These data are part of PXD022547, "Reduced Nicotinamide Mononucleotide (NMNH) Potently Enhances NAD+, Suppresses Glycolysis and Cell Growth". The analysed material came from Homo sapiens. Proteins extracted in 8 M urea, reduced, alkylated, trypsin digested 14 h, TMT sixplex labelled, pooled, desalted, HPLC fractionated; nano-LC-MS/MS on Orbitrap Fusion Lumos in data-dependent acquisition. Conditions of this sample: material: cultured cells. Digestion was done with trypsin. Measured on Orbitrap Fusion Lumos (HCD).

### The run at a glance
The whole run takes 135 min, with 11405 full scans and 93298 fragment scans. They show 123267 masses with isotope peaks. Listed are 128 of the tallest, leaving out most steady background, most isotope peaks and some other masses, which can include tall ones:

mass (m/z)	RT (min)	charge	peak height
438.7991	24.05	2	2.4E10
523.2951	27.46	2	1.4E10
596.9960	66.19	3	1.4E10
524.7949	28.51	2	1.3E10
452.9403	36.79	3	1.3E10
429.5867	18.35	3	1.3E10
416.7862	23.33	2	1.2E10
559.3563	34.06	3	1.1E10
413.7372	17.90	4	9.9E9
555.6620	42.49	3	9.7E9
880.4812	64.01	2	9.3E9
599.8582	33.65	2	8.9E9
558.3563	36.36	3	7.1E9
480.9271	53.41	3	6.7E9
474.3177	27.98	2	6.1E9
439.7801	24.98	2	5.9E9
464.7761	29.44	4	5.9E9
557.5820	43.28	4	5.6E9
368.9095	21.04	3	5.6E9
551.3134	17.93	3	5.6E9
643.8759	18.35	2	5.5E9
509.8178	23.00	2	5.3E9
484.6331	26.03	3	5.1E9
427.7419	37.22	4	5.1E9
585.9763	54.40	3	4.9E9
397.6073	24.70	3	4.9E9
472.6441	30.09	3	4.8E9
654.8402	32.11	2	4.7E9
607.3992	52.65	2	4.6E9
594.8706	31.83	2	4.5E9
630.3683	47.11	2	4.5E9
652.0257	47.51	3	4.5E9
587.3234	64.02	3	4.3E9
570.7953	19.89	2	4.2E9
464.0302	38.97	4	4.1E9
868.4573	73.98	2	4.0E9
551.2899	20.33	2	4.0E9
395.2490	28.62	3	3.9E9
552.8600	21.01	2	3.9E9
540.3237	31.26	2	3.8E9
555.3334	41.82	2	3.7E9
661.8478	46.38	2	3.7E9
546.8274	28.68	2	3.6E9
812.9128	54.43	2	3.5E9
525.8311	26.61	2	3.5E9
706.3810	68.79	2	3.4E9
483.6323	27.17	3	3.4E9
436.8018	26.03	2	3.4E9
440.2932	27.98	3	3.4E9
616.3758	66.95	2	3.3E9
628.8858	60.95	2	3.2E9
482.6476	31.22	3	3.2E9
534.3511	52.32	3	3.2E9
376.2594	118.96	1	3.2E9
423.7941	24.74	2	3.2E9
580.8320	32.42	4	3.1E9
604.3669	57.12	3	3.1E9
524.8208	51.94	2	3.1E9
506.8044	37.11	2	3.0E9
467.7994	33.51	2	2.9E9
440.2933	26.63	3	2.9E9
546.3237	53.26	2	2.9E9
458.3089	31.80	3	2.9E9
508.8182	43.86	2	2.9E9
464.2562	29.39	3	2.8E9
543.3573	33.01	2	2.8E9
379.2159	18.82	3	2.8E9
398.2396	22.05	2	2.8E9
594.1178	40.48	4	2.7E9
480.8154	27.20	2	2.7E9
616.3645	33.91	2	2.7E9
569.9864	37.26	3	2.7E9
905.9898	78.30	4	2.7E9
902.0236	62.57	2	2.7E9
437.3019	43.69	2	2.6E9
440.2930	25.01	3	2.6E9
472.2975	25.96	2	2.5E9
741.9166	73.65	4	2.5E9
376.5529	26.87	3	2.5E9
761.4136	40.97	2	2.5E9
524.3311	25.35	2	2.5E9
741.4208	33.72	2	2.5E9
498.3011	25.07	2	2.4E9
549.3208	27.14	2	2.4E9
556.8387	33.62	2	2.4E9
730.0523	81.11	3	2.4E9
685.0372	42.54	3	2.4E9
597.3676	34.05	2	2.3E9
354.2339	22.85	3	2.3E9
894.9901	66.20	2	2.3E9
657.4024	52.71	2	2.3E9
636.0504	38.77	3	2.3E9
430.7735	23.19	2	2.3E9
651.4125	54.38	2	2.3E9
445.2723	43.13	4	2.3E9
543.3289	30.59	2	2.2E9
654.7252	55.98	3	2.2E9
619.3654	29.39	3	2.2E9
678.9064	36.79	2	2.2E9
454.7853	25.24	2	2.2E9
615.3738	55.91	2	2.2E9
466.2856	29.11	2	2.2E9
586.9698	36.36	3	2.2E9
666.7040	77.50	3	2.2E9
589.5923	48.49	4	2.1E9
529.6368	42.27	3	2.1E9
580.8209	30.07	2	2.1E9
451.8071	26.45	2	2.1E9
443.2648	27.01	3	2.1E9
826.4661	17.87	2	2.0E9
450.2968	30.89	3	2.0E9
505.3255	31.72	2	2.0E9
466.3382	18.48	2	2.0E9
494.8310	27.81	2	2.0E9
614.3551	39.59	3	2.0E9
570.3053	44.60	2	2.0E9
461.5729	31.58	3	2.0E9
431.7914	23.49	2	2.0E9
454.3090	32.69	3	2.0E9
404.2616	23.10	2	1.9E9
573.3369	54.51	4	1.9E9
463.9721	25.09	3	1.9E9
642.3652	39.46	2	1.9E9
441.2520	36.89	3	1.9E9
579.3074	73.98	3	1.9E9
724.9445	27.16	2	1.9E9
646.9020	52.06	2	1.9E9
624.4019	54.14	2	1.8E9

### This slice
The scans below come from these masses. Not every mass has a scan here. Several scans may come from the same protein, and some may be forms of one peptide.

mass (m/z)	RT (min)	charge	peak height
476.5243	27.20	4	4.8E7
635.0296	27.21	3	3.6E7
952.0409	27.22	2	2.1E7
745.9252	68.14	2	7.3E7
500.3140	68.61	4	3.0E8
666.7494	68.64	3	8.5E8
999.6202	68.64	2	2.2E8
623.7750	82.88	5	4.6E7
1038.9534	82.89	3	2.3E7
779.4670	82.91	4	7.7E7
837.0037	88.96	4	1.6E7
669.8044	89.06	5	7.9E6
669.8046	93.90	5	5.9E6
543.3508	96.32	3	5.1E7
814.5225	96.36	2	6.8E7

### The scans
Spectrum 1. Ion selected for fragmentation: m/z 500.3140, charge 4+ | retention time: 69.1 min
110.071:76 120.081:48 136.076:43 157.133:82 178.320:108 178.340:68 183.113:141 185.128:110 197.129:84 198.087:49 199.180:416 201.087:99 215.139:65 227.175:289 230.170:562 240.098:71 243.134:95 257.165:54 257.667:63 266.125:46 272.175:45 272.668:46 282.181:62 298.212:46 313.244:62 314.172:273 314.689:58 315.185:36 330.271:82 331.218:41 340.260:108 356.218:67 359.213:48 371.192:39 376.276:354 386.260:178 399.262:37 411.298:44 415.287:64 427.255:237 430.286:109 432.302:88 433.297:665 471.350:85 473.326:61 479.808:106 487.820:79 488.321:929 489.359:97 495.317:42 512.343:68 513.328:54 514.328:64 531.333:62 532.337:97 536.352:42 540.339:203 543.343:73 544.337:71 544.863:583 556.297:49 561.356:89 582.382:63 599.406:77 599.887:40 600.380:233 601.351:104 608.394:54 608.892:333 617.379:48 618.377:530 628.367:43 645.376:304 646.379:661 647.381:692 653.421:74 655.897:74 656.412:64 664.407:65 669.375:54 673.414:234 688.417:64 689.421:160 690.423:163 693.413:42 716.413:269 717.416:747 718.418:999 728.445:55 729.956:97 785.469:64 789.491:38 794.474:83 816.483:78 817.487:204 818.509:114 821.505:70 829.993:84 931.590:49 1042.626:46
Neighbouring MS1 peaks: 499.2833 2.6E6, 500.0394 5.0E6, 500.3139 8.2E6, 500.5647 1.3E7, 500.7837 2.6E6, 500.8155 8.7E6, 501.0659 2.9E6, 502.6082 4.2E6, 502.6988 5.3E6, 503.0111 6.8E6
Ions assigned: 376.276 y1 +K[TMT6plex], 433.297 y2 +G, 561.356 y3 +Q, 618.377 y4 +G, 488.321 y5^2+ +K[TMT6plex], 544.863 y6^2+ +L, 608.892 y7^2+ +Q, 673.414 y8^2+ +E, 729.956 y9^2+ +L, 794.474 y10^2+ +E, 829.993 y11^2+ +A, 227.175 b2 +IL, 340.260 b3 +L, 411.298 b4 +A, 540.339 b5 +E, 653.421 b6 +L, 415.287 y2-18, 543.343 y3-18, 272.668 y3-17^2+, 601.351 y4-17, 479.808 y5-17^2+, 536.352 y6-17^2+, 600.380 y7-17^2+, 664.407 y8-18^2+, 785.469 y10-18^2+, 199.180 a2, 512.343 a5, 298.212 int(LLA), 314.172 int(LAE), 371.192 int(LEQ), 427.255 int(LLAE), 599.406 int(QLK[TMT6plex]), 728.445 int(EQLK[TMT6plex]), 230.170 cleaved tag
ID: ILLAELEQLK[TMT6plex]GQGK[TMT6plex]
Posterior probability: 99%

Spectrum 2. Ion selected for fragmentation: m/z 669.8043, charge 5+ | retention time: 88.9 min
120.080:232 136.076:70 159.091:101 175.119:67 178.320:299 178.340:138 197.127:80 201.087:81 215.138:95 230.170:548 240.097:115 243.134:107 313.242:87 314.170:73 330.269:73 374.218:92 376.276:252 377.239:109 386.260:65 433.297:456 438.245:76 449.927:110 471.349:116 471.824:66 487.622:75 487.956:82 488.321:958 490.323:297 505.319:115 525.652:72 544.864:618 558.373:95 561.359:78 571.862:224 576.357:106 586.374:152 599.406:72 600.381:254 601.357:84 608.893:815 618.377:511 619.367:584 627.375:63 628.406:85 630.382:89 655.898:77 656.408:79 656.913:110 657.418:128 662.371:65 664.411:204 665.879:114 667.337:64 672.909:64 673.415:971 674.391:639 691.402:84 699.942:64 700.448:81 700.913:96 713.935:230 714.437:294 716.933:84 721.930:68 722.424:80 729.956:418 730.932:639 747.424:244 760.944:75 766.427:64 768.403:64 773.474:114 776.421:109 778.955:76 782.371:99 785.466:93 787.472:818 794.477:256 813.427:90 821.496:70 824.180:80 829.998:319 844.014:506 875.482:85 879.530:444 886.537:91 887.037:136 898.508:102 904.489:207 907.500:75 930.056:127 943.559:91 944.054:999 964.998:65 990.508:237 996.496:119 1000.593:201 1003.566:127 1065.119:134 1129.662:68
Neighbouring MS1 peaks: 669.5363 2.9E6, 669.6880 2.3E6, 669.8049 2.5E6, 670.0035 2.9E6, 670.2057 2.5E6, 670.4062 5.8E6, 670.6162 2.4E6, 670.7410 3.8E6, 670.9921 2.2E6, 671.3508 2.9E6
Against scan 1, this peptide measures about 1346.76 Da heavier. Recurring here: that scan's y4, y5^2+, y6^2+, y7^2+, y8^2+, y9^2+, y10^2+ and y11^2+.
Ions assigned: 376.276 y1 +K[TMT6plex], 433.297 y2 +G, 561.359 y3 +Q, 618.377 y4 +G, 488.321 y5^2+ +K[TMT6plex], 544.864 y6^2+ +L, 608.893 y7^2+ +Q, 673.415 y8^2+ +E, 729.956 y9^2+ +L, 794.477 y10^2+ +E, 829.998 y11^2+ +A, 886.537 y12^2+ +L, 824.180 y16^3+, 377.239 b1 +[TMT6plex]-F, 490.323 b2 +L, 619.367 b3 +E, 747.424 b4 +Q, 875.482 b5 +Q, 990.508 b6 +N[Deamidated], 674.391 b7^2+ +K[TMT6plex], 730.932 b8^2+ +I, 787.472 b9^2+ +L, 844.014 b10^2+ +L, 879.530 b11^2+ +A, 944.054 b12^2+ +E, 1000.593 b13^2+ +L, 1065.119 b14^2+ +E, 600.381 y7-17^2+, 664.411 y8-18^2+, 785.466 y10-18^2+, 601.357 b3-18, 665.879 b7-17^2+, 721.930 b8-18^2+, 722.424 b8-17^2+, 778.955 b9-17^2+, 201.087 int(AE), 215.138 int(LE-28), 243.134 int(LE), 314.170 int(LAE), 471.349 int(K[TMT6plex]I), 586.374 int(N[Deamidated]K[TMT6plex]I), 599.406 int(QLK[TMT6plex]), 714.437 int(QN[Deamidated]K[TMT6plex]I), 120.080 imm F, 230.170 cleaved tag, 887.037 y12^2+ M+1
ID: [TMT6plex]-FLEQQN[Deamidated]K[TMT6plex]ILLAELEQLK[TMT6plex]GQGK[TMT6plex]
Posterior probability: 98%

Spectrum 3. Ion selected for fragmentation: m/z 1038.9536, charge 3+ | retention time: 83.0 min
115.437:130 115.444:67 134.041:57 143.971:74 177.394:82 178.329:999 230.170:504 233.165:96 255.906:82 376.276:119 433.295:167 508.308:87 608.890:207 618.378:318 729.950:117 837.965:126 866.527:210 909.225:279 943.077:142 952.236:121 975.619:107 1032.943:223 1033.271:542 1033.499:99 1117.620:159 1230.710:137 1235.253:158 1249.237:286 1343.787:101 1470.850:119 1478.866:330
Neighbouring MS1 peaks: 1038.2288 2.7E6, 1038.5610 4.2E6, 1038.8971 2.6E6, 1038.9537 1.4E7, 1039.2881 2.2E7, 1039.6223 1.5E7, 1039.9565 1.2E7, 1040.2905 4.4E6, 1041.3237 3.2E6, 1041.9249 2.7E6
Against scan 2, the neutral mass is about 230.15 Da lighter. Recurring here: that scan's y1, y2, y4, y7^2+ and y9^2+.
Ions assigned: 376.276 y1 +K[TMT6plex], 433.295 y2 +G, 618.378 y4 +GQ, 975.619 y5 +K[TMT6plex], 608.890 y7^2+ +QL, 729.950 y9^2+ +LE, 943.077 y13^2+, 1235.253 y16^2+ +NK[TMT6plex]I, 909.225 y18^3+ +QQ, 952.236 y19^3+ +E, 1117.620 b7, 1230.710 b8 +I, 1343.787 b9 +L, 1249.237 b17^2+, 233.165 a2, 1032.943 precursor-18^3+, 1033.271 precursor-17^3+, 230.170 cleaved tag
ID: FLEQQNK[TMT6plex]ILLAELEQLK[TMT6plex]GQGK[TMT6plex]
Posterior probability: 99%

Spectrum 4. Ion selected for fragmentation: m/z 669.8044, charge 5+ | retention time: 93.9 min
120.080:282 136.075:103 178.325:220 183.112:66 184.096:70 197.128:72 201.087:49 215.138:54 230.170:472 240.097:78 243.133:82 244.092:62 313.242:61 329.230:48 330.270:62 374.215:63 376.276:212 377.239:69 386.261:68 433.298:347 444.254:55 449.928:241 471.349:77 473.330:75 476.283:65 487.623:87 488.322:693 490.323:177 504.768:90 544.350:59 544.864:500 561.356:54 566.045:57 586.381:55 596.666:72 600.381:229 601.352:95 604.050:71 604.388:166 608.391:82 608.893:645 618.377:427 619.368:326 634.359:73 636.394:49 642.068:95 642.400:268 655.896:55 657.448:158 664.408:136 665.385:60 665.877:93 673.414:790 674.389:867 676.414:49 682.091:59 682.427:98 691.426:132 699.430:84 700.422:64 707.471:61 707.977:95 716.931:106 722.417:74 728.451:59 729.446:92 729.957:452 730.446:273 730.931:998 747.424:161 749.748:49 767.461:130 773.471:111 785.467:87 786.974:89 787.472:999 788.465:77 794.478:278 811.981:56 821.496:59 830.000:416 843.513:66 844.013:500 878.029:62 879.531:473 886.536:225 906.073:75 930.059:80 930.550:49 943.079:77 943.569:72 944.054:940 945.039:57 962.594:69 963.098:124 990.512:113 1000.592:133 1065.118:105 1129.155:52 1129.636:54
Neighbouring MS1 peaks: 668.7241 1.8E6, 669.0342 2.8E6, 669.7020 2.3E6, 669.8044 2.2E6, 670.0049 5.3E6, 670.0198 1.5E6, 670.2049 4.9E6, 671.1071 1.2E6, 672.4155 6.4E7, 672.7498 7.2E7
The same precursor as scan 2, but 5 min later. The peaks in common include that scan's y5^2+, y6^2+, y7^2+, y8^2+, y9^2+, y10^2+, y11^2+ and y12^2+.
Ions assigned: 376.276 y1 +K[TMT6plex], 433.298 y2 +G, 561.356 y3 +Q, 618.377 y4 +G, 488.322 y5^2+ +K[TMT6plex], 544.864 y6^2+ +L, 608.893 y7^2+ +Q, 673.414 y8^2+ +E, 729.957 y9^2+ +L, 794.478 y10^2+ +E, 830.000 y11^2+ +A, 886.536 y12^2+ +L, 943.079 y13^2+ +L, 377.239 b1 +[TMT6plex]-F, 490.323 b2 +L, 619.368 b3 +E, 747.424 b4 +Q, 990.512 b6 +QN[Deamidated], 674.389 b7^2+ +K[TMT6plex], 730.931 b8^2+ +I, 787.472 b9^2+ +L, 844.013 b10^2+ +L, 879.531 b11^2+ +A, 944.054 b12^2+ +E, 1000.592 b13^2+ +L, 1065.118 b14^2+ +E, 1129.155 b15^2+ +Q, 600.381 y7-17^2+, 664.408 y8-18^2+, 785.467 y10-18^2+, 878.029 y12-17^2+, 601.352 b3-18, 665.385 b7-18^2+, 665.877 b7-17^2+, 722.417 b8-17^2+, 201.087 int(AE), 215.138 int(LE-28), 243.133 int(LE), 244.092 int(QN[Deamidated]), 471.349 int(K[TMT6plex]I), 586.381 int(N[Deamidated]K[TMT6plex]I), 728.451 int(EQLK[TMT6plex]), 120.080 imm F, 230.170 cleaved tag
ID: [TMT6plex]-FLEQQN[Deamidated]K[TMT6plex]ILLAELEQLK[TMT6plex]GQGK[TMT6plex]
Posterior probability: 85%
Alternatives: [TMT6plex]-FLEQQ[Deamidated]NK[TMT6plex]ILLAELEQLK[TMT6plex]GQGK[TMT6plex] 15%
Too few site-determining ions to place the modification firmly.

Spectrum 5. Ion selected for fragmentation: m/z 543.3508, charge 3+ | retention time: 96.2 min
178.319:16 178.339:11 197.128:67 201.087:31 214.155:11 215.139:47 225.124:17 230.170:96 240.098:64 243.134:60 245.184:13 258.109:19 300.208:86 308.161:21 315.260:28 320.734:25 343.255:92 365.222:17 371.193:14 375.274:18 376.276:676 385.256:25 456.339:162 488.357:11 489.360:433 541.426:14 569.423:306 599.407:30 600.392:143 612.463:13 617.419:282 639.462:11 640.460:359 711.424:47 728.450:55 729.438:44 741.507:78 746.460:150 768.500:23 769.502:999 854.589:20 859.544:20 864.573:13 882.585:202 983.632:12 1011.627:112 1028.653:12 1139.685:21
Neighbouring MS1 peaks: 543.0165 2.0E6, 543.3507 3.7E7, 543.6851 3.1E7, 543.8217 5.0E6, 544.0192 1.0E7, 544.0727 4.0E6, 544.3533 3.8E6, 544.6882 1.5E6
Ions assigned: 376.276 y1 +K[TMT6plex], 489.360 y2 +L, 245.184 y2^2+, 617.419 y3 +Q, 746.460 y4 +E, 859.544 y5 +L, 343.255 b1 +[TMT6plex]-I, 456.339 b2 +L, 569.423 b3 +L, 640.460 b4 +A, 769.502 b5 +E, 882.585 b6 +L, 1011.627 b7 +E, 1139.685 b8 +Q, 599.407 y3-18, 600.392 y3-17, 728.450 y4-18, 729.438 y4-17, 365.222 y4-17^2+, 864.573 b6-18, 315.260 a1, 541.426 a3, 612.463 a4, 741.507 a5, 854.589 a6, 983.632 a7, 201.087 int(AE), 215.139 int(EL-28), 225.124 int(EL-18), 240.098 int(EQ-18), 243.134 int(EL), 258.109 int(EQ), 371.193 int(LEQ), 230.170 cleaved tag
ID: [TMT6plex]-ILLAELEQLK[TMT6plex]
Posterior probability: 99%

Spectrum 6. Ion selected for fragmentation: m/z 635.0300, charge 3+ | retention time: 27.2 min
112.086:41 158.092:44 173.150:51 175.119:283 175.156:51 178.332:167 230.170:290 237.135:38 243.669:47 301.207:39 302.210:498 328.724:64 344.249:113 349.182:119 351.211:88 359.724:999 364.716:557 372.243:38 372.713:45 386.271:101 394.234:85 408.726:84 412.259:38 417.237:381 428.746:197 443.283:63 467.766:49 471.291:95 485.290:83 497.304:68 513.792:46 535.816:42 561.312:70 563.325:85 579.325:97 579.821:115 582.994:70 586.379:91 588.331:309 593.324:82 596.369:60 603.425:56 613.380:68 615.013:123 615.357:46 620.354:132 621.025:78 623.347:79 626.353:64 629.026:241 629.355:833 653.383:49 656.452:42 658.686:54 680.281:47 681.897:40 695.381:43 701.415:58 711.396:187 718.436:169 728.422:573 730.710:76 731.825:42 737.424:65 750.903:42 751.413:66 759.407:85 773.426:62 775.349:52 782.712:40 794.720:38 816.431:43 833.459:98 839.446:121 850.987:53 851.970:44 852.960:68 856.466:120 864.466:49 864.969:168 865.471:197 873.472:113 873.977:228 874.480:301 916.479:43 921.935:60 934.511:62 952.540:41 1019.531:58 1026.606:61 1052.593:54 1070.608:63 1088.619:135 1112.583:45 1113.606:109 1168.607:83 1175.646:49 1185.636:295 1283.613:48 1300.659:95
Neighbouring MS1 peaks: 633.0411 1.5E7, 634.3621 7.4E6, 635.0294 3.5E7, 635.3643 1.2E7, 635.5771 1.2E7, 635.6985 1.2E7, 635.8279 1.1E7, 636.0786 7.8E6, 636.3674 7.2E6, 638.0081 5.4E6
Ions assigned: 175.119 y1 +R, 603.425 y3 +K[TMT6plex]A, 302.210 y3^2+, 718.436 y4 +D, 359.724 y4^2+, 833.459 y5 +N[Deamidated], 417.237 y5^2+, 934.511 y6 +T, 467.766 y6^2+, 1175.646 y8 +QL, 588.331 y8^2+, 695.381 y10^2+ +VD, 759.407 y11^2+ +Q, 386.271 b1 +[TMT6plex]-R, 728.422 b4 +QVD, 364.716 b4^2+, 428.746 b5^2+ +Q, 485.290 b6^2+ +L, 1070.608 b7 +T, 535.816 b7^2+, 1185.636 b8 +N[Deamidated], 593.324 b8^2+, 1300.659 b9 +D, 864.969 b11^2+ +K[TMT6plex]A, 158.092 y1-17, 586.379 y3-17, 701.415 y4-17, 351.211 y4-17^2+, 816.431 y5-17, 408.726 y5-17^2+, 579.325 y8-18^2+, 579.821 y8-17^2+, 750.903 y11-17^2+, 497.304 b2-17, 596.369 b3-17, 711.396 b4-17, 839.446 b5-17, 952.540 b6-17, 1052.593 b7-18, 1168.607 b8-17, 856.466 b11-17^2+, 629.026 precursor-18^3+, 629.355 precursor-17^3+, 112.086 imm R-17, 230.170 cleaved tag, 865.471 b11^2+ M+1
ID: [TMT6plex]-RQVDQLTN[Deamidated]DK[TMT6plex]AR
Posterior probability: 99%

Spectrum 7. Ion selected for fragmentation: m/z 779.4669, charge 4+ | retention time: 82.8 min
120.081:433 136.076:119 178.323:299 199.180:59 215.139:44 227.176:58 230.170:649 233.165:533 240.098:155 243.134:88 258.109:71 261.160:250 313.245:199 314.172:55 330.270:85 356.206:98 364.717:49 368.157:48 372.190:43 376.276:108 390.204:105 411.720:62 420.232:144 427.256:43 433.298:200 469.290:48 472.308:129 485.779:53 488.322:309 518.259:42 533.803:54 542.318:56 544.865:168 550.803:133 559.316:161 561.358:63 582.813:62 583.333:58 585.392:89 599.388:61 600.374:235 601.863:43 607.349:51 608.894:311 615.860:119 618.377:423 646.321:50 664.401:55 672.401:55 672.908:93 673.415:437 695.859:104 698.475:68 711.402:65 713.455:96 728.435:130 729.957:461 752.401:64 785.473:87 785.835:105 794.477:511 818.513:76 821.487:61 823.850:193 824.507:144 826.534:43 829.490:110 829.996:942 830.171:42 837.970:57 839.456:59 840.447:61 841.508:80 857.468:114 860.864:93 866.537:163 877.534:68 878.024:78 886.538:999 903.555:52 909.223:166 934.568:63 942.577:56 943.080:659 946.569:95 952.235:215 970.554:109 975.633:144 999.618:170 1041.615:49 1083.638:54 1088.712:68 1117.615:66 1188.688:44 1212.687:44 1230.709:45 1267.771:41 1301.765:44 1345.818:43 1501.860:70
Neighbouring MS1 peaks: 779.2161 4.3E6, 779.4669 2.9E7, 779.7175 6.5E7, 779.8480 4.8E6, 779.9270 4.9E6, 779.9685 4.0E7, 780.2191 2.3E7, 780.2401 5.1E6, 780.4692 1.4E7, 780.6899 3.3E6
The same neutral mass as scan 3, in a different charge state and at about the same time. Shared peaks include that scan's y2, y4, y5, y7^2+, y9^2+, y13^2+, y18^3+ and y19^3+.
Ions assigned: 376.276 y1 +K[TMT6plex], 433.298 y2 +G, 561.358 y3 +Q, 618.377 y4 +G, 975.633 y5 +K[TMT6plex], 488.322 y5^2+, 1088.712 y6 +L, 544.865 y6^2+, 608.894 y7^2+ +Q, 1345.818 y8 +E, 673.415 y8^2+, 729.957 y9^2+ +L, 794.477 y10^2+ +E, 829.996 y11^2+ +A, 886.538 y12^2+ +L, 943.080 y13^2+ +L, 999.618 y14^2+ +I, 785.835 y15^3+ +K[TMT6plex], 823.850 y16^3+ +N, 866.537 y17^3+ +Q, 909.223 y18^3+ +Q, 952.235 y19^3+ +E, 261.160 b2 +FL, 390.204 b3 +E, 518.259 b4 +Q, 646.321 b5 +Q, 1117.615 b7 +NK[TMT6plex], 559.316 b7^2+, 1230.709 b8 +I, 615.860 b8^2+, 672.401 b9^2+ +L, 600.374 y7-17^2+, 664.401 y8-18^2+, 785.473 y10-18^2+, 821.487 y11-17^2+, 877.534 y12-18^2+, 878.024 y12-17^2+, 934.568 y13-17^2+, 372.190 b3-18, 550.803 b7-17^2+, 1212.687 b8-18, 607.349 b8-17^2+, 233.165 a2, 199.180 int(IL-28), 215.139 int(LE-28), 227.176 int(IL), 240.098 int(EQ-18), 243.134 int(LE), 258.109 int(EQ), 314.172 int(LAE), 427.256 int(LLAE), 472.308 int(NK[TMT6plex]), 585.392 int(NK[TMT6plex]I), 698.475 int(NK[TMT6plex]IL), 713.455 int(QNK[TMT6plex]I), 120.081 imm F, 230.170 cleaved tag
ID: FLEQQNK[TMT6plex]ILLAELEQLK[TMT6plex]GQGK[TMT6plex]
Posterior probability: 99%

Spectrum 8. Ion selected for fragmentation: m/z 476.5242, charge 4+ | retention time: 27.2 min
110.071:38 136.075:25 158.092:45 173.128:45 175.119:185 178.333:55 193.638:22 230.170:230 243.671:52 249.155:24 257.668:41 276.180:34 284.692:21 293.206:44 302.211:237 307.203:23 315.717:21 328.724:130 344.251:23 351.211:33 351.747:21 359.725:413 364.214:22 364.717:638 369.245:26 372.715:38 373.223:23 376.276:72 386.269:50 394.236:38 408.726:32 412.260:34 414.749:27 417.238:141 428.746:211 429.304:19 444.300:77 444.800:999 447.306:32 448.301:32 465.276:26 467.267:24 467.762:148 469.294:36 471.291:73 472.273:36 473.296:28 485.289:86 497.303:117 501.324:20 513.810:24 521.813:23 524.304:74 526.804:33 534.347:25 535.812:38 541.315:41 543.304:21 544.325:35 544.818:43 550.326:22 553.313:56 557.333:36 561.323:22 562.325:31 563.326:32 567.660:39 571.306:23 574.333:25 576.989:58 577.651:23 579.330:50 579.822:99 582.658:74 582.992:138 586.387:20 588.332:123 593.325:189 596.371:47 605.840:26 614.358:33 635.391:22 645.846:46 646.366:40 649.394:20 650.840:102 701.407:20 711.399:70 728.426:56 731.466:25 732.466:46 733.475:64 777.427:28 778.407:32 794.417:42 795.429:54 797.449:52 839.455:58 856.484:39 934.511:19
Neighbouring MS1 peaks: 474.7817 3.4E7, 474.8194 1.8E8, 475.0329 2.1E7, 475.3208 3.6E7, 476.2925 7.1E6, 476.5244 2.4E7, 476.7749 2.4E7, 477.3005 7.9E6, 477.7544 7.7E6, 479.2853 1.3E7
Same neutral mass as scan 6, at another charge and at about the same time. The peaks in common include that scan's b8^2+, y1, y3^2+, y4^2+, y5^2+, y6, y6^2+ and y8^2+.
Ions assigned: 175.119 y1 +R, 302.211 y3^2+ +K[TMT6plex]A, 359.725 y4^2+ +D, 417.238 y5^2+ +N[Deamidated], 934.511 y6 +T, 467.762 y6^2+, 524.304 y7^2+ +L, 588.332 y8^2+ +Q, 645.846 y9^2+ +D, 386.269 b1 +[TMT6plex]-R, 193.638 b1^2+, 257.668 b2^2+ +Q, 307.203 b3^2+ +V, 728.426 b4 +D, 364.717 b4^2+, 856.484 b5 +Q, 428.746 b5^2+, 485.289 b6^2+ +L, 535.812 b7^2+ +T, 593.325 b8^2+ +N[Deamidated], 650.840 b9^2+ +D, 553.313 b10^3+ +K[TMT6plex], 576.989 b11^3+ +A, 158.092 y1-17, 586.387 y3-17, 351.211 y4-17^2+, 408.726 y5-17^2+, 579.330 y8-18^2+, 579.822 y8-17^2+, 497.303 b2-17, 249.155 b2-17^2+, 596.371 b3-17, 711.399 b4-17, 839.455 b5-17, 526.804 b7-18^2+, 472.273 precursor-17^4+, 429.304 int(K[TMT6plex]A), 230.170 cleaved tag
ID: [TMT6plex]-RQVDQLTN[Deamidated]DK[TMT6plex]AR
Posterior probability: 99%

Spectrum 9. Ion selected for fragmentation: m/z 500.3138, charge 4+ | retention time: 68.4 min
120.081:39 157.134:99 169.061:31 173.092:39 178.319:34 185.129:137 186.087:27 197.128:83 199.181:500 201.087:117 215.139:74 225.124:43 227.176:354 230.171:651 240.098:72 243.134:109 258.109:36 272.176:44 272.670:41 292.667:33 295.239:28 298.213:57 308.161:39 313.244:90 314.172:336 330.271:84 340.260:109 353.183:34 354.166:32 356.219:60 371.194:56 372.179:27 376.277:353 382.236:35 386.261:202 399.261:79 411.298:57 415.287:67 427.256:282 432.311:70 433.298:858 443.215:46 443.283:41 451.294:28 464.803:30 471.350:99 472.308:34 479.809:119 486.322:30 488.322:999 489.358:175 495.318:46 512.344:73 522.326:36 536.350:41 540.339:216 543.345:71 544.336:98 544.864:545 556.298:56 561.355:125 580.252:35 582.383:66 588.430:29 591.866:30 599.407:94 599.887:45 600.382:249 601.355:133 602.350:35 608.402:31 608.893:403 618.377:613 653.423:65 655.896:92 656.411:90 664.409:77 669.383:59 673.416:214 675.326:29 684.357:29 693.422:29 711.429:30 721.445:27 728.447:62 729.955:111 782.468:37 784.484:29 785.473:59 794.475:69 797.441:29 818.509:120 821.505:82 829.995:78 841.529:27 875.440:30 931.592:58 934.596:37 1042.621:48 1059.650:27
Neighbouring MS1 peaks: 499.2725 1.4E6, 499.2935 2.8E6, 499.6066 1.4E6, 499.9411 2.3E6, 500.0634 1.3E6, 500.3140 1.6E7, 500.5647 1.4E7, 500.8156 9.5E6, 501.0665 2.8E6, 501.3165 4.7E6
The same precursor as scan 1. The peaks in common include that scan's y4, y5^2+, y6^2+, y7^2+, y8^2+, y9^2+, y10^2+ and y11^2+.
Ions assigned: 376.277 y1 +K[TMT6plex], 433.298 y2 +G, 561.355 y3 +Q, 618.377 y4 +G, 488.322 y5^2+ +K[TMT6plex], 544.864 y6^2+ +L, 608.893 y7^2+ +Q, 673.416 y8^2+ +E, 729.955 y9^2+ +L, 794.475 y10^2+ +E, 829.995 y11^2+ +A, 227.176 b2 +IL, 340.260 b3 +L, 411.298 b4 +A, 540.339 b5 +E, 653.423 b6 +L, 782.468 b7 +E, 415.287 y2-18, 543.345 y3-18, 272.670 y3-17^2+, 601.355 y4-17, 479.809 y5-17^2+, 536.350 y6-17^2+, 600.382 y7-17^2+, 664.409 y8-18^2+, 721.445 y9-17^2+, 785.473 y10-18^2+, 522.326 b5-18, 199.181 a2, 512.344 a5, 157.134 int(LA-28), 173.092 int(AE-28), 185.129 int(LA), 186.087 int(GQ), 201.087 int(AE), 215.139 int(EL-28), 225.124 int(EL-18), 240.098 int(EQ-18), 243.134 int(EL), 258.109 int(EQ), 298.213 int(LLA), 314.172 int(LAE), 353.183 int(LEQ-18), 354.166 int(ELE-18), 371.194 int(LEQ), 372.179 int(ELE), 427.256 int(LLAE), 443.215 int(AELE), 471.350 int(LK[TMT6plex]), 599.407 int(QLK[TMT6plex]), 728.447 int(EQLK[TMT6plex]), 230.171 cleaved tag
ID: ILLAELEQLK[TMT6plex]GQGK[TMT6plex]
Posterior probability: 99%

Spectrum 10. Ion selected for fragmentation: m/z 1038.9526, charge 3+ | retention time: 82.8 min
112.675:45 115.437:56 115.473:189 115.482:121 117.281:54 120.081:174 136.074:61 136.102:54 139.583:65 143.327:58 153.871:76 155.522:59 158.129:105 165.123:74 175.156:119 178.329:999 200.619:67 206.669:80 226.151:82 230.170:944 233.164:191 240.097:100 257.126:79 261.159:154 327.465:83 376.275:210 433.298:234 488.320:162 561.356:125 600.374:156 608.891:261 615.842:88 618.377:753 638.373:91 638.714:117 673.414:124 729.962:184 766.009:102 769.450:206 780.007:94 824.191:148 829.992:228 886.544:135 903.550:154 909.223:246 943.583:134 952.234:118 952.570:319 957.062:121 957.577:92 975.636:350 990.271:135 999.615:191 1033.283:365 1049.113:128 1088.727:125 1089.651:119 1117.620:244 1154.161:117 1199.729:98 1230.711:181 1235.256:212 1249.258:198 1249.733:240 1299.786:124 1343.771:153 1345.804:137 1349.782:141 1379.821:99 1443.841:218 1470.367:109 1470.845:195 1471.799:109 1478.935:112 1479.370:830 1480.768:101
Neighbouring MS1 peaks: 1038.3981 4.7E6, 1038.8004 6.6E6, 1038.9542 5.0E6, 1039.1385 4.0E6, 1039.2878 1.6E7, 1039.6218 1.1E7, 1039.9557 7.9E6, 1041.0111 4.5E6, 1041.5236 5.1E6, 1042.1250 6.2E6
The same neutral mass as scan 7, at another charge and at about the same time. Recurring here: that scan's y8, y8^2+, y9^2+, y11^2+, y12^2+, y14^2+, y18^3+ and y19^3+.
Ions assigned: 376.275 y1 +K[TMT6plex], 433.298 y2 +G, 561.356 y3 +Q, 618.377 y4 +G, 975.636 y5 +K[TMT6plex], 488.320 y5^2+, 1088.727 y6 +L, 608.891 y7^2+ +Q, 1345.804 y8 +E, 673.414 y8^2+, 729.962 y9^2+ +L, 829.992 y11^2+ +AE, 886.544 y12^2+ +L, 999.615 y14^2+ +IL, 1235.256 y16^2+ +NK[TMT6plex], 909.223 y18^3+ +QQ, 952.234 y19^3+ +E, 261.159 b2 +FL, 1117.620 b7, 1230.711 b8 +I, 1343.771 b9 +L, 1249.258 b17^2+, 1199.729 y7-17, 600.374 y7-17^2+, 233.164 a2, 1033.283 precursor-17^3+, 120.081 imm F, 230.170 cleaved tag, 952.570 y19^3+ M+1
ID: FLEQQNK[TMT6plex]ILLAELEQLK[TMT6plex]GQGK[TMT6plex]
Posterior probability: 99%

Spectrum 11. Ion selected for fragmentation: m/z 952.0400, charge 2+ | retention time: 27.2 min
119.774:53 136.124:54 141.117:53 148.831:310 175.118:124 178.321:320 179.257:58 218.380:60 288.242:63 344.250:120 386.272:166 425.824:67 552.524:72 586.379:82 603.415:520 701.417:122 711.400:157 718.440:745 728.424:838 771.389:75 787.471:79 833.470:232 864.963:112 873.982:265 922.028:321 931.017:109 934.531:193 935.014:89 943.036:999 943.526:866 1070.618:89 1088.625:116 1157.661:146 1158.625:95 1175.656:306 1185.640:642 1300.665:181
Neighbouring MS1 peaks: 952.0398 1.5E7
Same neutral mass as scan 8, in a different charge state and at about the same time. The peaks in common include scan 8's b1, b4 and y1.
Ions assigned: 175.118 y1 +R, 603.415 y3 +K[TMT6plex]A, 718.440 y4 +D, 833.470 y5 +N[Deamidated], 1175.656 y8 +QLT, 386.272 b1 +[TMT6plex]-R, 728.424 b4 +QVD, 1070.618 b7 +QLT, 1185.640 b8 +N[Deamidated], 1300.665 b9 +D, 586.379 y3-17, 701.417 y4-17, 1157.661 y8-18, 1158.625 y8-17, 711.400 b4-17, 943.036 precursor-18^2+, 943.526 precursor-17^2+
ID: [TMT6plex]-RQVDQLTN[Deamidated]DK[TMT6plex]AR
Posterior probability: 99%

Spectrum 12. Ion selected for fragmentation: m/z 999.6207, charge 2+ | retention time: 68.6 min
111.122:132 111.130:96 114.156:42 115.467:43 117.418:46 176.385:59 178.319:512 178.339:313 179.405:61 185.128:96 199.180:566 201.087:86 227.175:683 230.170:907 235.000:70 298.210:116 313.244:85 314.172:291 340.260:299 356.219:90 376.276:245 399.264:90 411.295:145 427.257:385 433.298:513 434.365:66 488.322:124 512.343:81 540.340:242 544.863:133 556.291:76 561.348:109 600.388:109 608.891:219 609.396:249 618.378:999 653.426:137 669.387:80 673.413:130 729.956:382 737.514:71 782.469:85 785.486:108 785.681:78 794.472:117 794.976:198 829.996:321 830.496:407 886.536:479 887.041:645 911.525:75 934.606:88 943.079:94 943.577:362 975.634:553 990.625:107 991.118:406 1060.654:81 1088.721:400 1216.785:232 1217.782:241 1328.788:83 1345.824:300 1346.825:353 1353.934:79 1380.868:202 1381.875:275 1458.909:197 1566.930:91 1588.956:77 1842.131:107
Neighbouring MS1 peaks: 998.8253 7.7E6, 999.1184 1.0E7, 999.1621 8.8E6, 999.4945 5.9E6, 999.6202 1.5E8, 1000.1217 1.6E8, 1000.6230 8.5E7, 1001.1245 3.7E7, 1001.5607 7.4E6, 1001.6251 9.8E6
The same neutral mass as scan 1, in a different charge state. The peaks in common include scan 1's y1, y2, y4, y7^2+, y8^2+, y9^2+, y10^2+ and y11^2+.
Ions assigned: 376.276 y1 +K[TMT6plex], 433.298 y2 +G, 618.378 y4 +GQ, 975.634 y5 +K[TMT6plex], 1088.721 y6 +L, 1216.785 y7 +Q, 608.891 y7^2+, 1345.824 y8 +E, 673.413 y8^2+, 1458.909 y9 +L, 729.956 y9^2+, 794.472 y10^2+ +E, 829.996 y11^2+ +A, 886.536 y12^2+ +L, 943.079 y13^2+ +L, 227.175 b2 +IL, 340.260 b3 +L, 411.295 b4 +A, 540.340 b5 +E, 653.426 b6 +L, 782.469 b7 +E, 1380.868 b10 +QLK[TMT6plex], 1328.788 y8-17, 199.180 a2, 512.343 a5, 990.625 precursor-18^2+, 991.118 precursor-17^2+, 185.128 int(LA), 201.087 int(AE), 298.210 int(LLA), 314.172 int(LAE), 427.257 int(LLAE), 230.170 cleaved tag, 609.396 y7^2+ M+1, 794.976 y10^2+ M+1, 830.496 y11^2+ M+1, 887.041 y12^2+ M+1, 1217.782 y7 M+1, 1346.825 y8 M+1, 1381.875 b10 M+1
ID: ILLAELEQLK[TMT6plex]GQGK[TMT6plex]
Posterior probability: 99%

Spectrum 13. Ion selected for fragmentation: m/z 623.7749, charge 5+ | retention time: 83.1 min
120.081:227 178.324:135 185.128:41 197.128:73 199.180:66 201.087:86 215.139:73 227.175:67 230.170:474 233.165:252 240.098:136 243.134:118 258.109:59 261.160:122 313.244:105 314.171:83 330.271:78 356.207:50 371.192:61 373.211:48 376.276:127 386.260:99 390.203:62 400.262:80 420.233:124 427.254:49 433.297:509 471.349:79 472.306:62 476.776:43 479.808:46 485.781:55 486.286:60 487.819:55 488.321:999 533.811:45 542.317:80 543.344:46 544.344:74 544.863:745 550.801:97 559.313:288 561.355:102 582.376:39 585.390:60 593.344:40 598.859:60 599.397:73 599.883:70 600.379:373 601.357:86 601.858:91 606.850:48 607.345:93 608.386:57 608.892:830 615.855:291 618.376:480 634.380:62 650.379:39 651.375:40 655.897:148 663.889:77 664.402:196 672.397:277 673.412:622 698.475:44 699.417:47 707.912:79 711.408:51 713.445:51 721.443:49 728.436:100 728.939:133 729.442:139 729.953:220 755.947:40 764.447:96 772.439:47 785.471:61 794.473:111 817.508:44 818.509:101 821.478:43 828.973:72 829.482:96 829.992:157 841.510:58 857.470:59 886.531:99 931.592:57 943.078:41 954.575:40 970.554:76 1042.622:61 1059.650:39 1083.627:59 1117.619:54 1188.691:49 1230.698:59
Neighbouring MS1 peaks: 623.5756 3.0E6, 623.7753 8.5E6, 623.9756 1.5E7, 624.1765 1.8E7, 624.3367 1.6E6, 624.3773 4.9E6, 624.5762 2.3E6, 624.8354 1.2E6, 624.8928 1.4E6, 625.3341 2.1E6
The same neutral mass as scan 7, at another charge and at about the same time. Shared peaks include that scan's y6^2+, y7^2+, y8^2+, y9^2+, y10^2+, y11^2+, y12^2+ and y13^2+.
Ions assigned: 376.276 y1 +K[TMT6plex], 433.297 y2 +G, 561.355 y3 +Q, 618.376 y4 +G, 488.321 y5^2+ +K[TMT6plex], 544.863 y6^2+ +L, 608.892 y7^2+ +Q, 673.412 y8^2+ +E, 729.953 y9^2+ +L, 794.473 y10^2+ +E, 829.992 y11^2+ +A, 886.531 y12^2+ +L, 943.078 y13^2+ +L, 261.160 b2 +FL, 390.203 b3 +E, 1117.619 b7, 559.313 b7^2+, 1230.698 b8 +I, 615.855 b8^2+, 672.397 b9^2+ +L, 728.939 b10^2+ +L, 828.973 b12^2+ +AE, 543.344 y3-18, 479.808 y5-17^2+, 600.379 y7-17^2+, 664.402 y8-18^2+, 721.443 y9-17^2+, 785.471 y10-18^2+, 821.478 y11-17^2+, 550.801 b7-17^2+, 606.850 b8-18^2+, 607.345 b8-17^2+, 663.889 b9-17^2+, 755.947 b11-17^2+, 233.165 a2, 185.128 int(LA), 199.180 int(IL-28), 201.087 int(AE), 215.139 int(LE-28), 227.175 int(IL), 240.098 int(EQ-18), 243.134 int(LE), 258.109 int(EQ), 314.171 int(LAE), 371.192 int(LEQ), 427.254 int(LLAE), 471.349 int(K[TMT6plex]I), 472.306 int(NK[TMT6plex]), 585.390 int(NK[TMT6plex]I), 698.475 int(NK[TMT6plex]IL), 713.445 int(QNK[TMT6plex]I), 120.081 imm F, 230.170 cleaved tag, 729.442 b10^2+ M+1, 829.482 b12^2+ M+1
ID: FLEQQNK[TMT6plex]ILLAELEQLK[TMT6plex]GQGK[TMT6plex]
Posterior probability: 99%

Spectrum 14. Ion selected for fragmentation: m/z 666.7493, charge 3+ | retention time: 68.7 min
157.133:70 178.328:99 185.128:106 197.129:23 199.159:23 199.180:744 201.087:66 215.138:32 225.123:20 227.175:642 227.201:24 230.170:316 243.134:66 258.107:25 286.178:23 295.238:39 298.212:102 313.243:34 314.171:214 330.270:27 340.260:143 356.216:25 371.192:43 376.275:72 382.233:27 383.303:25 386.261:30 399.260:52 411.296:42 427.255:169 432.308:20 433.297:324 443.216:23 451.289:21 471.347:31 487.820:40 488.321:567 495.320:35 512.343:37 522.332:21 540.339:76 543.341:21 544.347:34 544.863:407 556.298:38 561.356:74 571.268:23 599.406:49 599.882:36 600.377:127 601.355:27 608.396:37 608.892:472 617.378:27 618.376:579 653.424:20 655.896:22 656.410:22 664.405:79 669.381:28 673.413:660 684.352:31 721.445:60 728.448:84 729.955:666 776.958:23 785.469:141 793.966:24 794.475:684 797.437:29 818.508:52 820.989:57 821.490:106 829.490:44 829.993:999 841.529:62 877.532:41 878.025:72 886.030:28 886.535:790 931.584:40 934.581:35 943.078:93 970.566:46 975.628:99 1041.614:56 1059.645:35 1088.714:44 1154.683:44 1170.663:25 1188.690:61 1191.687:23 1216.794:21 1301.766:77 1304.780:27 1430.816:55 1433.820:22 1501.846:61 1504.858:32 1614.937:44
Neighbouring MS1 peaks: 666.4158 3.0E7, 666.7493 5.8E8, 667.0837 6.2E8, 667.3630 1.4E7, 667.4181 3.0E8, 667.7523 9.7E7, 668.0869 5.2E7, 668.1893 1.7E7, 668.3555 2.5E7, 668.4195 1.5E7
Same neutral mass as scan 9, in a different charge state and at about the same time. The peaks in common include scan 9's y4, y5^2+, y6^2+, y7^2+, y8^2+, y9^2+, y10^2+ and y11^2+.
Ions assigned: 376.275 y1 +K[TMT6plex], 433.297 y2 +G, 561.356 y3 +Q, 618.376 y4 +G, 975.628 y5 +K[TMT6plex], 488.321 y5^2+, 1088.714 y6 +L, 544.863 y6^2+, 608.892 y7^2+ +Q, 673.413 y8^2+ +E, 729.955 y9^2+ +L, 794.475 y10^2+ +E, 829.993 y11^2+ +A, 886.535 y12^2+ +L, 943.078 y13^2+ +L, 227.175 b2 +IL, 340.260 b3 +L, 411.296 b4 +A, 540.339 b5 +E, 653.424 b6 +L, 543.341 y3-18, 601.355 y4-17, 600.377 y7-17^2+, 664.405 y8-18^2+, 721.445 y9-17^2+, 785.469 y10-18^2+, 820.989 y11-18^2+, 877.532 y12-18^2+, 878.025 y12-17^2+, 522.332 b5-18, 199.180 a2, 383.303 a4, 512.343 a5, 157.133 int(LA-28), 185.128 int(LA), 201.087 int(AE), 215.138 int(EL-28), 225.123 int(EL-18), 243.134 int(EL), 258.107 int(EQ), 298.212 int(LLA), 314.171 int(LAE), 371.192 int(LEQ), 427.255 int(LLAE), 443.216 int(AELE), 471.347 int(LK[TMT6plex]), 599.406 int(QLK[TMT6plex]), 728.448 int(EQLK[TMT6plex]), 230.170 cleaved tag, 821.490 y11-18^2+ M+1
ID: ILLAELEQLK[TMT6plex]GQGK[TMT6plex]
Posterior probability: 99%

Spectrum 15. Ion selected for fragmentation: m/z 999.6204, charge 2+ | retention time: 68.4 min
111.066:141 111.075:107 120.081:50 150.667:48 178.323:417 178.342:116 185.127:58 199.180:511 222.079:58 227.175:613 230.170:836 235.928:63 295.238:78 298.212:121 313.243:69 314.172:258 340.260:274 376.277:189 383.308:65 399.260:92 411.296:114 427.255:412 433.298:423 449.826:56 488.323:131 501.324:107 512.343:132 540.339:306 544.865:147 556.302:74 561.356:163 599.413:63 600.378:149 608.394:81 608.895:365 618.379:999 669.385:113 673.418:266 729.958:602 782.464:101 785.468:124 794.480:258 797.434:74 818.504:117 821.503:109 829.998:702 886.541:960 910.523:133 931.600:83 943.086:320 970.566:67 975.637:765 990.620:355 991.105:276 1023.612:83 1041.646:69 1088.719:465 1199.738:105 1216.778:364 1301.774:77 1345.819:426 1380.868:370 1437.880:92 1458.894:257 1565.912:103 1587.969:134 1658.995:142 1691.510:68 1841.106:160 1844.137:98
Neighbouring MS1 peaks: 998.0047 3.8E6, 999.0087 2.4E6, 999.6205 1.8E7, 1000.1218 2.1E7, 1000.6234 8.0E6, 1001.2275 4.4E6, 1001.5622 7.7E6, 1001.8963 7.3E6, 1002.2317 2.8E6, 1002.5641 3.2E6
Same neutral mass as scan 9, in a different charge state and at about the same time. The peaks in common include scan 9's y2, y3, y4, y7^2+, y8^2+, y9^2+, y10^2+ and y11^2+.
Ions assigned: 376.277 y1 +K[TMT6plex], 433.298 y2 +G, 561.356 y3 +Q, 618.379 y4 +G, 975.637 y5 +K[TMT6plex], 1088.719 y6 +L, 1216.778 y7 +Q, 608.895 y7^2+, 1345.819 y8 +E, 673.418 y8^2+, 1458.894 y9 +L, 729.958 y9^2+, 1587.969 y10 +E, 794.480 y10^2+, 1658.995 y11 +A, 829.998 y11^2+, 886.541 y12^2+ +L, 943.086 y13^2+ +L, 227.175 b2 +IL, 340.260 b3 +L, 411.296 b4 +A, 540.339 b5 +E, 782.464 b7 +LE, 910.523 b8 +Q, 1023.612 b9 +L, 1380.868 b10 +K[TMT6plex], 1437.880 b11 +G, 1199.738 y7-17, 600.378 y7-17^2+, 785.468 y10-18^2+, 199.180 a2, 512.343 a5, 990.620 precursor-18^2+, 991.105 precursor-17^2+, 185.127 int(LA), 298.212 int(LLA), 314.172 int(LAE), 427.255 int(LLAE), 599.413 int(QLK[TMT6plex]), 230.170 cleaved tag
ID: ILLAELEQLK[TMT6plex]GQGK[TMT6plex]
Posterior probability: 99%

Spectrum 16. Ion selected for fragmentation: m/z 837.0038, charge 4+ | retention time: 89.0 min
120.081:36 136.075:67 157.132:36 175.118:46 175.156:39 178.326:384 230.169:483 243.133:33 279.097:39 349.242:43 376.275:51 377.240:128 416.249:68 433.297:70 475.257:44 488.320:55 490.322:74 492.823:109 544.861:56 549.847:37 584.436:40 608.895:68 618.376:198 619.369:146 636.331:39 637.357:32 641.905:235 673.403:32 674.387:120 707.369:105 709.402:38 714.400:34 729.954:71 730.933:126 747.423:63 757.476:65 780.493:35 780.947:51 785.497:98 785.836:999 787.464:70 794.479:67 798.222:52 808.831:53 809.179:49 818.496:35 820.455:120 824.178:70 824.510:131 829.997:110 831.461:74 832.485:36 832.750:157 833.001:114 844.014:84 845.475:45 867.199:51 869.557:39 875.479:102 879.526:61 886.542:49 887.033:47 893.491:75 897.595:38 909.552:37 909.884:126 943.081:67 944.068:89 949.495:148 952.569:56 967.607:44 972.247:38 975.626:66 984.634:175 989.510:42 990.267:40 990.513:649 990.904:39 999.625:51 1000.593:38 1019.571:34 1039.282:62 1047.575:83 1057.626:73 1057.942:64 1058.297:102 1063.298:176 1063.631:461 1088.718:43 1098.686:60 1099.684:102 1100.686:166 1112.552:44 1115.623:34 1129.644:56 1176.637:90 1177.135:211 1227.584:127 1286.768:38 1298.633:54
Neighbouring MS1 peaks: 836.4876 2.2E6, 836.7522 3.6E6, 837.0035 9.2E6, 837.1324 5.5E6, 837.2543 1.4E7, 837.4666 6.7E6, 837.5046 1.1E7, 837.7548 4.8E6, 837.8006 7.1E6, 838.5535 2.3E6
The same neutral mass as scan 4, in a different charge state, but 5 min earlier. Recurring here: that scan's y6^2+, y7^2+, y8^2+, y9^2+, y10^2+, y11^2+, y12^2+ and y13^2+.
Ions assigned: 376.275 y1 +K[TMT6plex], 433.297 y2 +G, 618.376 y4 +GQ, 975.626 y5 +K[TMT6plex], 488.320 y5^2+, 1088.718 y6 +L, 544.861 y6^2+, 608.895 y7^2+ +Q, 673.403 y8^2+ +E, 729.954 y9^2+ +L, 794.479 y10^2+ +E, 829.997 y11^2+ +A, 886.542 y12^2+ +L, 943.081 y13^2+ +L, 999.625 y14^2+ +I, 785.836 y15^3+ +K[TMT6plex], 824.178 y16^3+ +N[Deamidated], 909.552 y18^3+ +QQ, 952.569 y19^3+ +E, 990.267 y20^3+ +L, 377.240 b1 +[TMT6plex]-F, 490.322 b2 +L, 619.369 b3 +E, 747.423 b4 +Q, 875.479 b5 +Q, 990.513 b6 +N[Deamidated], 674.387 b7^2+ +K[TMT6plex], 730.933 b8^2+ +I, 787.464 b9^2+ +L, 844.014 b10^2+ +L, 879.526 b11^2+ +A, 944.068 b12^2+ +E, 1000.593 b13^2+ +L, 909.884 b17^3+, 349.242 a1, 832.750 precursor-17^4+, 243.133 int(LE), 584.436 int(K[TMT6plex]IL), 120.081 imm F, 230.169 cleaved tag, 824.510 y16^3+ M+1, 833.001 precursor-17^4+ M+1
ID: [TMT6plex]-FLEQQN[Deamidated]K[TMT6plex]ILLAELEQLK[TMT6plex]GQGK[TMT6plex]
Posterior probability: 98%

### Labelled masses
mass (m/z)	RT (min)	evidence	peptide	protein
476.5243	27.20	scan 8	[TMT6plex]-RQVDQLTN[Deamidated]DK[TMT6plex]AR	VIM
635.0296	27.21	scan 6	[TMT6plex]-RQVDQLTN[Deamidated]DK[TMT6plex]AR	VIM
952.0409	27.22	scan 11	[TMT6plex]-RQVDQLTN[Deamidated]DK[TMT6plex]AR	VIM
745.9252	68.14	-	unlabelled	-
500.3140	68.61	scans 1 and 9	ILLAELEQLK[TMT6plex]GQGK[TMT6plex]	VIM
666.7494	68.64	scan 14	ILLAELEQLK[TMT6plex]GQGK[TMT6plex]	VIM
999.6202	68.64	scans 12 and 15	ILLAELEQLK[TMT6plex]GQGK[TMT6plex]	VIM
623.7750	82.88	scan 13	FLEQQNK[TMT6plex]ILLAELEQLK[TMT6plex]GQGK[TMT6plex]	VIM
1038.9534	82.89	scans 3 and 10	FLEQQNK[TMT6plex]ILLAELEQLK[TMT6plex]GQGK[TMT6plex]	VIM
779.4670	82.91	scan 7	FLEQQNK[TMT6plex]ILLAELEQLK[TMT6plex]GQGK[TMT6plex]	VIM
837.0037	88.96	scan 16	[TMT6plex]-FLEQQN[Deamidated]K[TMT6plex]ILLAELEQLK[TMT6plex]GQGK[TMT6plex]	VIM
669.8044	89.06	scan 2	[TMT6plex]-FLEQQN[Deamidated]K[TMT6plex]ILLAELEQLK[TMT6plex]GQGK[TMT6plex]	VIM
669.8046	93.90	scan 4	[TMT6plex]-FLEQQN[Deamidated]K[TMT6plex]ILLAELEQLK[TMT6plex]GQGK[TMT6plex] (site uncertain)	VIM
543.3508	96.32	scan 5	[TMT6plex]-ILLAELEQLK[TMT6plex]	VIM
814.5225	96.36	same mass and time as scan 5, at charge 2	[TMT6plex]-ILLAELEQLK[TMT6plex]	VIM

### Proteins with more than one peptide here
- Scans 1, 2, 3, 4, 5, 6, 7, 8, 9, 10, 11, 12, 13, 14, 15 and 16: 4 peptides of Vimentin (VIM, P08670). These scans cover residues 123-143 and 159-170 of its 466 residues.